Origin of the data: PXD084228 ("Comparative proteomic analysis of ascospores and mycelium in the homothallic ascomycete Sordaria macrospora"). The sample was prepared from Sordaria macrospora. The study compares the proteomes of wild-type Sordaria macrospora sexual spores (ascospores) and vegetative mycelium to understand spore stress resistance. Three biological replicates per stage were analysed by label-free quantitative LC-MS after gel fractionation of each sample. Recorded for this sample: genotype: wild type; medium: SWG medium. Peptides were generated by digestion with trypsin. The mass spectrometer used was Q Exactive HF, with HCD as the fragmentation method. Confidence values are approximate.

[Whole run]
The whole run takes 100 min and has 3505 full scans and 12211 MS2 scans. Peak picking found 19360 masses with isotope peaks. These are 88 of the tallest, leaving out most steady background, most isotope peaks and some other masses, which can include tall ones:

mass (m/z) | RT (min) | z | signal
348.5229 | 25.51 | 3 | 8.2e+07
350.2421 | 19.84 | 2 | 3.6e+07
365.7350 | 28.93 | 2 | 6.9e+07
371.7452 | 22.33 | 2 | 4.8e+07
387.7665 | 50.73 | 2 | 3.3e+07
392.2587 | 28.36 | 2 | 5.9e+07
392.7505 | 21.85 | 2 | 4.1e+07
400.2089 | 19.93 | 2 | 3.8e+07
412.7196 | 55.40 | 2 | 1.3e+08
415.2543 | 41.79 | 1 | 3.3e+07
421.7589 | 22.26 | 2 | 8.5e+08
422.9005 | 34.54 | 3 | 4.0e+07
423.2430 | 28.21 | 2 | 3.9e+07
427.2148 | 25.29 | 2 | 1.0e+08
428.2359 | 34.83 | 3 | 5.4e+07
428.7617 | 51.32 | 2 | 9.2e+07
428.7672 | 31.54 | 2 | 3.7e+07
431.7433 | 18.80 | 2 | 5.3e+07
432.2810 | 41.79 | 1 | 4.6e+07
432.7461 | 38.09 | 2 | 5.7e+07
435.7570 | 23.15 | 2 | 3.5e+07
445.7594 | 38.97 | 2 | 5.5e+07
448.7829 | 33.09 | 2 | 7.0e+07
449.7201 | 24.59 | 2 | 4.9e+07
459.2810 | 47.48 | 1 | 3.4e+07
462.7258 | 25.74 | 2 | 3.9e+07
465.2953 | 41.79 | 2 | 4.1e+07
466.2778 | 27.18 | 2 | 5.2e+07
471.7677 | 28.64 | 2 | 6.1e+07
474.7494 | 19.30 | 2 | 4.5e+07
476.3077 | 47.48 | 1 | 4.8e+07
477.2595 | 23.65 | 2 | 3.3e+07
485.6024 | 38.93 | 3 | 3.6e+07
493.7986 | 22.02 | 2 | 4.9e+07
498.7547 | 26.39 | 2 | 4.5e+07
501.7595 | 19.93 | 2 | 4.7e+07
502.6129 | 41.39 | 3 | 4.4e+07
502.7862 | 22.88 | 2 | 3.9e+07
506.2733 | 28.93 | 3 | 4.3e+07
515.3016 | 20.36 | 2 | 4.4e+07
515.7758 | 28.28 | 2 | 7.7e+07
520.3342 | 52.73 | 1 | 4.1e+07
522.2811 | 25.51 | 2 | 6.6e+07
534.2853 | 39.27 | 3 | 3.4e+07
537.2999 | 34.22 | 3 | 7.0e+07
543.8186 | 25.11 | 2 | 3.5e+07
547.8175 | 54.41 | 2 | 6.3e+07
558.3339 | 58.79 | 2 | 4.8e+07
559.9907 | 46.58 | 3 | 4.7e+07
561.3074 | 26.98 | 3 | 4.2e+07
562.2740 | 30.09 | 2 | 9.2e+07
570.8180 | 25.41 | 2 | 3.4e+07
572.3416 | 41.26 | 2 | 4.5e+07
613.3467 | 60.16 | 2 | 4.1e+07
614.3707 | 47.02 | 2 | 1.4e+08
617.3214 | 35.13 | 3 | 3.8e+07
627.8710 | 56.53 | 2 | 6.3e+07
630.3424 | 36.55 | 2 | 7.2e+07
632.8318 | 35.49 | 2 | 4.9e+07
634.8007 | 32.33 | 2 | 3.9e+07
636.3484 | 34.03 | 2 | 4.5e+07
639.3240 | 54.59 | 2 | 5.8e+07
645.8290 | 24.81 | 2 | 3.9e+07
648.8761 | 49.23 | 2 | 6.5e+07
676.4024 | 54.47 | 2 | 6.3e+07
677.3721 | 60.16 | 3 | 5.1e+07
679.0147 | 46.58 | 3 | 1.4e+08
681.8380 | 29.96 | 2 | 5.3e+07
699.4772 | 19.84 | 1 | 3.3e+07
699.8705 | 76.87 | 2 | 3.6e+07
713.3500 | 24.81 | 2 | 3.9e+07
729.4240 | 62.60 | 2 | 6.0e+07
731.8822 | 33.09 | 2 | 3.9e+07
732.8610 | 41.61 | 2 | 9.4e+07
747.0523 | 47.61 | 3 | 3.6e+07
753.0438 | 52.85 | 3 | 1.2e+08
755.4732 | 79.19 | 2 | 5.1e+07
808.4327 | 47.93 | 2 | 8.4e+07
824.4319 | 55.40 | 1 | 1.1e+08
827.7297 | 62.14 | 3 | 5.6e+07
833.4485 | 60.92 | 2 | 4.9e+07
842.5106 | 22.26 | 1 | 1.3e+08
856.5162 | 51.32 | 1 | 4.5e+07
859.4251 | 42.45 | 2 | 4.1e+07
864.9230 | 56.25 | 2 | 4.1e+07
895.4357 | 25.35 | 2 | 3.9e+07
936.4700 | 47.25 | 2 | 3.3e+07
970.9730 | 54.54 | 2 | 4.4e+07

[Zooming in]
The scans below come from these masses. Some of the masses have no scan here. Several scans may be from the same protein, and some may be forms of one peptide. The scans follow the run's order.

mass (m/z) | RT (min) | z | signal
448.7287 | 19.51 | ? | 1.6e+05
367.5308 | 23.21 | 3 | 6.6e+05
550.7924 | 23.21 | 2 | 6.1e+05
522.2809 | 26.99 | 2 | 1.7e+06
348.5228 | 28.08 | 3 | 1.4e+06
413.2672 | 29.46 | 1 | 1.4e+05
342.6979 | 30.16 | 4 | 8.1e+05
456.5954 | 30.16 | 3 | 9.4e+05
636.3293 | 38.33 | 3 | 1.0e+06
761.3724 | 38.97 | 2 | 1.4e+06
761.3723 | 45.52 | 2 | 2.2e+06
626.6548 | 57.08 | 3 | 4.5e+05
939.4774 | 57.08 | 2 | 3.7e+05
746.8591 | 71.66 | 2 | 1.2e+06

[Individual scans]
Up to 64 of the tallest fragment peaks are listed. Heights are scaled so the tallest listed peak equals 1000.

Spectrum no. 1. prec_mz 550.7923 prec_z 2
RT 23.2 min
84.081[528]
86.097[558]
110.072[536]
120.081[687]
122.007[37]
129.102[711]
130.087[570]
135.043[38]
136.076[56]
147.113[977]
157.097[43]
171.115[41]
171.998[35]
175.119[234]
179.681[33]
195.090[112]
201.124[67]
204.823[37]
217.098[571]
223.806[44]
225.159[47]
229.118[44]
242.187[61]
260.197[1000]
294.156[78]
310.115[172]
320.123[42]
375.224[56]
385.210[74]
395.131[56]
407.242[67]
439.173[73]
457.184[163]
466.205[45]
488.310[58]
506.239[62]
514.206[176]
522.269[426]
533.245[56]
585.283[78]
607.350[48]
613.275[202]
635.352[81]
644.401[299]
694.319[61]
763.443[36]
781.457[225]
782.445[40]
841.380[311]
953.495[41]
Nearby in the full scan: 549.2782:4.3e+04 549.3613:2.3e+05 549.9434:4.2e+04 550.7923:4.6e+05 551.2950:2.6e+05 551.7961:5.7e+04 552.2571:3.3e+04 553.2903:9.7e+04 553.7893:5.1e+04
First choice: FD[Carbamidomethyl]HGVLDIK
Conf.: about even
Competing matches: [Carbamidomethyl]-FDHGVLDIK - less likely
The doubt is over which residue is modified.
Peak assignments (top candidate):
ion	m/z
y1+	147.11
y2+	260.20
y3+	375.22
y4+	488.31
y6+	644.40
y7+	781.46
b2+	320.12
b3+	457.18
b4+	514.21
b5+	613.28
b7+	841.38
y1-H2O+	129.10
y1-NH3+	130.09
y2-H2O+	242.19
y7-H2O+	763.44
b3-H2O+	439.17
a5+	585.28
int(GV)	157.10
int(HG)	195.09
int(LD-CO)	201.12
int(LD)	229.12
int(HGV)	294.16
int(D[Carbamidomethyl]H)	310.12
int(GVLD)	385.21
int(HGVL)	407.24
int(D[Carbamidomethyl]HGV)	466.21
Imm-K-NH3	84.08
Imm-L/I	86.10
Imm-H	110.07
Imm-F	120.08

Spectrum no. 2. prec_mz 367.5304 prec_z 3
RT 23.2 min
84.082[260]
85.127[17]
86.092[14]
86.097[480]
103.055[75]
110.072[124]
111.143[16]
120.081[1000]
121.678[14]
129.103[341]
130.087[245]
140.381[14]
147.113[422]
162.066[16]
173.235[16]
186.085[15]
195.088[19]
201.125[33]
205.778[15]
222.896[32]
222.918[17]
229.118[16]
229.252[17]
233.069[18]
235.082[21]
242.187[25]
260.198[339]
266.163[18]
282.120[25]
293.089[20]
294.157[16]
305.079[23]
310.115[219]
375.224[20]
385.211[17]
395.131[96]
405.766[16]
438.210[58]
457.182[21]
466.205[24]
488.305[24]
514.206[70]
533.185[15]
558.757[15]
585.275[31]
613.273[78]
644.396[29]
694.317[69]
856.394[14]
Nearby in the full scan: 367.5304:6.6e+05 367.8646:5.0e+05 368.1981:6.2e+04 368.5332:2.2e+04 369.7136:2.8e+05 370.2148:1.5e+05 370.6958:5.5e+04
First choice: [Carbamidomethyl]-FDHGVLDIK
Conf.: less likely
Competing matches: FDH[Carbamidomethyl]GVLDIK - less likely; FD[Carbamidomethyl]HGVLDIK - less likely
The doubt is over which residue is modified.
Peak assignments (top candidate):
ion	m/z
y1+	147.11
y2+	260.20
y3+	375.22
y4+	488.31
y6+	644.40
b3+	457.18
b4+	514.21
b5+	613.27
y1-H2O+	129.10
y1-NH3+	130.09
y2-H2O+	242.19
a5+	585.28
int(HG)	195.09
int(LD-CO)	201.13
int(LD)	229.12
int(HGV)	294.16
int(DHG)	310.12
int(GVLD)	385.21
Imm-K-NH3	84.08
Imm-L/I	86.10
Imm-H	110.07
Imm-F	120.08

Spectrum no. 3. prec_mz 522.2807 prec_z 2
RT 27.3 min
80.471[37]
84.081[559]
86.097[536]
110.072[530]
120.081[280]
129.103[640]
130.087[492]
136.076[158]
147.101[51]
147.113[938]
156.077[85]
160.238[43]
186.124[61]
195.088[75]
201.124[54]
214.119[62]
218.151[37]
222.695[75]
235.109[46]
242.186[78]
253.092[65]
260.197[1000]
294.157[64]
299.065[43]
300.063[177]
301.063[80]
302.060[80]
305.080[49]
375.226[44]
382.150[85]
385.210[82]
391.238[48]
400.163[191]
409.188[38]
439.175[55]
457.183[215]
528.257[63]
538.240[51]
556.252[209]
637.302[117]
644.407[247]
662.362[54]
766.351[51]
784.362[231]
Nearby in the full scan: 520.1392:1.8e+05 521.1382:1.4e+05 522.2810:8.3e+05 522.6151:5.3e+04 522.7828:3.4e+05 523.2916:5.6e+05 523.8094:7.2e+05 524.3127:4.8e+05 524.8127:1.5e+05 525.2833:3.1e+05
First choice: FDHGVLDIK
Conf.: almost certain
Peak assignments:
ion	m/z
y1+	147.11
y2+	260.20
y3+	375.23
y6+	644.41
y7++	391.24
b3+	400.16
b4+	457.18
b5+	556.25
b7+	784.36
y1-H2O+	129.10
y1-NH3+	130.09
y2-H2O+	242.19
b3-H2O+	382.15
b4-H2O+	439.18
b5-H2O+	538.24
b7-H2O+	766.35
a2+	235.11
a5+	528.26
int(HG)	195.09
int(DH)	253.09
int(HGV)	294.16
int(GVLD)	385.21
Imm-K-NH3	84.08
Imm-L/I	86.10
Imm-H	110.07
Imm-F	120.08

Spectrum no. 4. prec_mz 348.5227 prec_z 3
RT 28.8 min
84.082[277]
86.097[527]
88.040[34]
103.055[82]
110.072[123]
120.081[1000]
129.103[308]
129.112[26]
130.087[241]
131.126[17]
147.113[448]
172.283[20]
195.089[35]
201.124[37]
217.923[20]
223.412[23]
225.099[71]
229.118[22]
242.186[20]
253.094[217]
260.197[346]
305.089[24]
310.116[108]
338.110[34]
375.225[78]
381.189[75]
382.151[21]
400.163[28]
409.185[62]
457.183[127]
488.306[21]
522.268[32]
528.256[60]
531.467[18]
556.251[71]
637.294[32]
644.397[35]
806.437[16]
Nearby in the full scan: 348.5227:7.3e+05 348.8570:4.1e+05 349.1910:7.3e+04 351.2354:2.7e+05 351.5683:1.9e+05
The same neutral mass as scan 3, in a different charge state. Shared peaks include that scan's b3+, b4+, b5+, y1+, y2+, y3+ and y6+.
First choice: FDHGVLDIK
Conf.: almost certain
Peak assignments:
ion	m/z
y1+	147.11
y2+	260.20
y3+	375.23
y4+	488.31
y6+	644.40
b3+	400.16
b4+	457.18
b5+	556.25
y1-H2O+	129.10
y1-NH3+	130.09
y2-H2O+	242.19
b3-H2O+	382.15
a5+	528.26
int(HG)	195.09
int(LD-CO)	201.12
int(DH-CO)	225.10
int(LD)	229.12
int(DH)	253.09
int(DHG)	310.12
int(DHGV)	409.19
Imm-K-NH3	84.08
Imm-L/I	86.10
Imm-D	88.04
Imm-H	110.07
Imm-F	120.08

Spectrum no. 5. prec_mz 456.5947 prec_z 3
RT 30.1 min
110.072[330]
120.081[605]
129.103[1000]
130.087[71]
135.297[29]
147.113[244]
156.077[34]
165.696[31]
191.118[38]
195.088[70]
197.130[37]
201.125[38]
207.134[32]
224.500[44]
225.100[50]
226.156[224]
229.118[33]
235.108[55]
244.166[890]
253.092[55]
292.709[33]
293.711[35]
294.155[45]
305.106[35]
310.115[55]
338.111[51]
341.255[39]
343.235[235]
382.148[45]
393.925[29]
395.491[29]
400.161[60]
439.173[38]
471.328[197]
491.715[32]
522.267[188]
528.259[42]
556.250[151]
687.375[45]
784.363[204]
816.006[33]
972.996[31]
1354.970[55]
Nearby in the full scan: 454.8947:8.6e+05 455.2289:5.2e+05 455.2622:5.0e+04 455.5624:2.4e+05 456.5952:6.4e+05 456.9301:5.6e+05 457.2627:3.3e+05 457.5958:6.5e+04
Compared with scan 3, the neutral mass is about 324.22 Da heavier. Shared peaks include scan 3's b3+, b5+, b7+ and y1+.
First choice: FDHGVLDIKVPK
Conf.: almost certain
Peak assignments:
ion	m/z
y1+	147.11
y2+	244.17
y3+	343.24
y4+	471.33
y5++	292.71
b3+	400.16
b5+	556.25
b7+	784.36
y1-H2O+	129.10
y1-NH3+	130.09
y2-H2O+	226.16
b3-H2O+	382.15
b4-H2O+	439.17
a2+	235.11
a5+	528.26
int(HG)	195.09
int(VP)	197.13
int(LD-CO)	201.13
int(DH-CO)	225.10
int(LD)	229.12
int(DH)	253.09
int(HGV)	294.16
int(DHG)	310.12
int(IKV)	341.26
Imm-H	110.07
Imm-F	120.08

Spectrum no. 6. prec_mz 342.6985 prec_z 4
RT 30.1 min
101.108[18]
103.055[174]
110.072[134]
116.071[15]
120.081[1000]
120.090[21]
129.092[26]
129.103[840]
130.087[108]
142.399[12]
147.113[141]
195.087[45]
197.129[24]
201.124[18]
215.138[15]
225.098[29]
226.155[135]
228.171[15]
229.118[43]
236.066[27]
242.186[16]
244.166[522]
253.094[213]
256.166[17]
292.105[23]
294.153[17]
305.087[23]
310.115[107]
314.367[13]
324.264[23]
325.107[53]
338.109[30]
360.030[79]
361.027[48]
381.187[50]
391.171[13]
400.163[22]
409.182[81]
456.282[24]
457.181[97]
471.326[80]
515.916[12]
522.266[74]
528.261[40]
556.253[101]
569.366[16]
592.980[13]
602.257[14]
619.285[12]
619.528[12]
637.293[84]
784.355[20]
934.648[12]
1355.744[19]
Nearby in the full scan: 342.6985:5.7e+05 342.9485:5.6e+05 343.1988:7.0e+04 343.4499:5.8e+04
Same neutral mass as scan 5, at another charge and at about the same time. Recurring here: scan 5's b3+, b5+, b7+, y1+, y2+ and y4+.
First choice: FDHGVLDIKVPK
Conf.: almost certain
Peak assignments:
ion	m/z
y1+	147.11
y2+	244.17
y4+	471.33
b3+	400.16
b4+	457.18
b5+	556.25
b7+	784.36
y1-H2O+	129.10
y1-NH3+	130.09
y2-H2O+	226.16
a5+	528.26
int(HG)	195.09
int(VP)	197.13
int(LD-CO)	201.12
int(DH-CO)	225.10
int(KV)	228.17
int(LD)	229.12
int(IK)	242.19
int(DH)	253.09
int(DHG)	310.12
int(DHGV)	409.18
int(DIKV)	456.28
Imm-K	101.11
Imm-H	110.07
Imm-F	120.08

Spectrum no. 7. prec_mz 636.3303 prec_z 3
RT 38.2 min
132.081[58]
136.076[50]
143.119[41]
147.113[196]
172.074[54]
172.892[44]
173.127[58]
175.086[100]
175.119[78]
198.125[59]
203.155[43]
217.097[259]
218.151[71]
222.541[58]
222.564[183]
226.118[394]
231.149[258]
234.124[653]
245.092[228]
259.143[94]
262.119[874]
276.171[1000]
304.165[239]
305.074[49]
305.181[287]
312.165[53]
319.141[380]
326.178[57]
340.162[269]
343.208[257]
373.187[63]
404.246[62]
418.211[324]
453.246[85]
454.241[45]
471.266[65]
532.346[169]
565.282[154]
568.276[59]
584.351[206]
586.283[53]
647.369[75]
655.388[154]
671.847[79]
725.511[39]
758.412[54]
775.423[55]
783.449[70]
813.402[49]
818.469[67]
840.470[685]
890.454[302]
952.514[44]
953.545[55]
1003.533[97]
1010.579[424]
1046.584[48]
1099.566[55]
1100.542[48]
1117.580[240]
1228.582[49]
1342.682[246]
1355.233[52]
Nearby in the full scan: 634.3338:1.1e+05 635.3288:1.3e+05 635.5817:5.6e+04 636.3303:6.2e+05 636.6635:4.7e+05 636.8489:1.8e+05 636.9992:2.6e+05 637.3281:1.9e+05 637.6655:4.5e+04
First choice: [Carbamidomethyl]-VFNFPQNIDQDKVSAK
Conf.: more likely than not
Peak assignments:
ion	m/z
y1+	147.11
y2+	218.15
y3+	305.18
y4+	404.25
y5+	532.35
y6+	647.37
y7+	775.42
y8+	890.45
y9+	1003.53
y10+	1117.58
y12+	1342.68
y12++	671.85
b2+	304.17
b3+	418.21
b4+	565.28
y7-NH3+	758.41
y10-H2O+	1099.57
y10-NH3+	1100.54
a2+	276.17
int(PQN)	340.16
int(FPQ)	373.19
int(PQNI)	453.25

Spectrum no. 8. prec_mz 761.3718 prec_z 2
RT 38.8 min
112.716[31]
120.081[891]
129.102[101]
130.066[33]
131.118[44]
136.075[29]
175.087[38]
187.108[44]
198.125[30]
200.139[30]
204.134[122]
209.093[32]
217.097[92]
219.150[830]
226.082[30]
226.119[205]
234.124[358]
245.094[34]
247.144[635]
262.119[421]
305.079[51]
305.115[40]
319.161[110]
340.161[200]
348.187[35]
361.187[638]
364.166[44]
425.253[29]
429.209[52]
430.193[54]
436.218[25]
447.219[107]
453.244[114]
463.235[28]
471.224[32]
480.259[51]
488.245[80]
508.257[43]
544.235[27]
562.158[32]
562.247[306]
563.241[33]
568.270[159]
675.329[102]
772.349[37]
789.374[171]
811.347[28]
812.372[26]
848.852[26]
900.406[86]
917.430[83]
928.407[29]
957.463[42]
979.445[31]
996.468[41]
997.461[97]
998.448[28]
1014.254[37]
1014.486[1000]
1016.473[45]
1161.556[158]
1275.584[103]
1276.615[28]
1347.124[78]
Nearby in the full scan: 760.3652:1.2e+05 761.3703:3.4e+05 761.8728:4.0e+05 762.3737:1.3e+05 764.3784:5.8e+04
First choice: VFNFPQNIDQDK[Carbamidomethyl]
Conf.: about even
Competing matches: VFNFPQNIDQD[Carbamidomethyl]K - less likely
The doubt is over which residue is modified.
Peak assignments (top candidate):
ion	m/z
y1+	204.13
y2+	319.16
y3+	447.22
y4+	562.25
y5+	675.33
y6+	789.37
y7+	917.43
y8+	1014.49
y9+	1161.56
y10+	1275.58
b2+	247.14
b3+	361.19
b4+	508.26
y1-NH3+	187.11
y3-H2O+	429.21
y3-NH3+	430.19
y4-H2O+	544.24
y6-NH3+	772.35
y7-NH3+	900.41
y8-H2O+	996.47
y8-NH3+	997.46
a2+	219.15
a4+	480.26
int(PQ-CO)	198.13
int(PQ)	226.12
int(FN-CO)	234.12
int(FN)	262.12
int(PQN)	340.16
int(PQNI)	453.24
int(PQNID)	568.27
Imm-F	120.08

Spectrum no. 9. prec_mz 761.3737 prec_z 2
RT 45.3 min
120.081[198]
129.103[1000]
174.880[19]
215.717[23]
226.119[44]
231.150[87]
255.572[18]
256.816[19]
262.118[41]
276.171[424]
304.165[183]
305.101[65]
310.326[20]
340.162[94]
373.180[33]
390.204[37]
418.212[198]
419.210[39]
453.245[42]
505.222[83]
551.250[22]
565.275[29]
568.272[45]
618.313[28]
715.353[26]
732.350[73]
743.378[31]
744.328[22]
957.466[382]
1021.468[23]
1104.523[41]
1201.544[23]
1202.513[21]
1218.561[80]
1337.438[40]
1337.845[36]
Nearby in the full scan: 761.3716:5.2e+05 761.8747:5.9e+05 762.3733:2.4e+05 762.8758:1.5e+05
First choice: [Carbamidomethyl]-VFNFPQNIDQDK
Conf.: more likely than not
Peak assignments:
ion	m/z
y3+	390.20
y4+	505.22
y5+	618.31
y6+	732.35
y8+	957.47
y9+	1104.52
y10+	1218.56
b2+	304.17
b3+	418.21
b4+	565.28
y10-NH3+	1201.54
a1+	129.10
a2+	276.17
int(PQ)	226.12
int(FN)	262.12
int(PQN)	340.16
int(PQNI)	453.25
int(PQNID)	568.27
Imm-F	120.08

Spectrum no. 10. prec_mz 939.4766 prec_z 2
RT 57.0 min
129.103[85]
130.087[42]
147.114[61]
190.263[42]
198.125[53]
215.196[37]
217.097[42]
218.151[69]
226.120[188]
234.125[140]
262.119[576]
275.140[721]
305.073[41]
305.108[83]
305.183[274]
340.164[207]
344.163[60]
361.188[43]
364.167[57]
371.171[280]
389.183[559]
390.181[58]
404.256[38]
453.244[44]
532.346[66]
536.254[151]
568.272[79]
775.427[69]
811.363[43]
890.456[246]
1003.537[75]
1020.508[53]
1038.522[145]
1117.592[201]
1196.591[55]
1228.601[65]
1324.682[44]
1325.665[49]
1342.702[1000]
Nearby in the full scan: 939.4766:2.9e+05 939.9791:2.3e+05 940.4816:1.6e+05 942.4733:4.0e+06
First choice: [Formyl]-VFNFPQNIDQDKVSAK
Conf.: highly likely
Peak assignments:
ion	m/z
y1+	147.11
y2+	218.15
y3+	305.18
y4+	404.26
y5+	532.35
y7+	775.43
y8+	890.46
y9+	1003.54
y10+	1117.59
y12+	1342.70
b2+	275.14
b3+	389.18
b4+	536.25
y1-H2O+	129.10
y1-NH3+	130.09
y11-NH3+	1228.60
y12-H2O+	1324.68
y12-NH3+	1325.67
b3-H2O+	371.17
a3+	361.19
int(PQ-CO)	198.13
int(PQ)	226.12
int(FN-CO)	234.13
int(FN)	262.12
int(PQN)	340.16
int(PQNI)	453.24
int(PQNID)	568.27

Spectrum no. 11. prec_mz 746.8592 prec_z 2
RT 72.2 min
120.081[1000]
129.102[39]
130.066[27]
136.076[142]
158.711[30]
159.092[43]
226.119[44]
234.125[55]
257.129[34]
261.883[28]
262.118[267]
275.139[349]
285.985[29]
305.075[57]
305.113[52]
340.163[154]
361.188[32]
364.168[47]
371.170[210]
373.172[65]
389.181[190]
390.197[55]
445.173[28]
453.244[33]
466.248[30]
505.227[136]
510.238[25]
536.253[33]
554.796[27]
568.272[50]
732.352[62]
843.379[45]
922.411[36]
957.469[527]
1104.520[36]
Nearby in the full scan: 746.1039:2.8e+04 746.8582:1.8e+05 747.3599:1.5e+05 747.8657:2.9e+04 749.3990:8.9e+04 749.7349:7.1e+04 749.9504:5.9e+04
Relative to scan 10, this peptide measures about 385.23 Da lighter. Recurring here: scan 10's b2+, b3+ and b4+. Moved by the same mass: that scan's y7+ to 390.20 (y3+ here), y8+ to 505.23 (y4+ here), y10+ to 732.35 (y6+ here), y12+ to 957.47 (y8+ here).
First choice: [Formyl]-VFNFPQNIDQDK
Conf.: highly likely
Peak assignments:
ion	m/z
y3+	390.20
y4+	505.23
y6+	732.35
y8+	957.47
y9+	1104.52
b2+	275.14
b3+	389.18
b4+	536.25
y1-H2O+	129.10
y3-NH3+	373.17
y7-NH3+	843.38
b2-H2O+	257.13
b3-H2O+	371.17
a3+	361.19
int(PQ)	226.12
int(FN-CO)	234.13
int(FN)	262.12
int(PQN)	340.16
int(PQNI)	453.24
int(PQNID)	568.27
Imm-F	120.08

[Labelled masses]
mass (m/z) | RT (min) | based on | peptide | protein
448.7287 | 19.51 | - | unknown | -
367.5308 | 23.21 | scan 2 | [Carbamidomethyl]-FDHGVLDIK (only a guess) | SHSP domain-containing protein (A0A8S8ZPG0), if the peptide is right
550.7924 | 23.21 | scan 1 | FD[Carbamidomethyl]HGVLDIK (uncertain) | SHSP domain-containing protein (A0A8S8ZPG0), if the peptide is right
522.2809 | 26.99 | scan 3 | FDHGVLDIK | SHSP domain-containing protein (A0A8S8ZPG0)
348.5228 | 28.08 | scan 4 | FDHGVLDIK | SHSP domain-containing protein (A0A8S8ZPG0)
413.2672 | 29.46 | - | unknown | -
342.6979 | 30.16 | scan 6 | FDHGVLDIKVPK | SHSP domain-containing protein (A0A8S8ZPG0)
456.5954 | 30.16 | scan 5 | FDHGVLDIKVPK | SHSP domain-containing protein (A0A8S8ZPG0)
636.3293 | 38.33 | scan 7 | [Carbamidomethyl]-VFNFPQNIDQDKVSAK (uncertain) | SHSP domain-containing protein (A0A8S8ZPG0), if the peptide is right
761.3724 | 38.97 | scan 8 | VFNFPQNIDQDK[Carbamidomethyl] (only a guess) | SHSP domain-containing protein (A0A8S8ZPG0), if the peptide is right
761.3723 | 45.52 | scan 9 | [Carbamidomethyl]-VFNFPQNIDQDK (uncertain) | SHSP domain-containing protein (A0A8S8ZPG0), if the peptide is right
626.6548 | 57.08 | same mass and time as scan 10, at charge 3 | [Formyl]-VFNFPQNIDQDKVSAK | SHSP domain-containing protein (A0A8S8ZPG0)
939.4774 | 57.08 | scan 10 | [Formyl]-VFNFPQNIDQDKVSAK | SHSP domain-containing protein (A0A8S8ZPG0)
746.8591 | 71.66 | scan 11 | [Formyl]-VFNFPQNIDQDK | SHSP domain-containing protein (A0A8S8ZPG0)

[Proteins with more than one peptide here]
- Scans 3, 4, 5, 6, 10 and 11: 4 peptides of SHSP domain-containing protein (SMACR_09240, A0A8S8ZPG0). These scans cover residues 168-195 of its 208 residues. Scans 1, 2, 7, 8 and 9 may belong here too.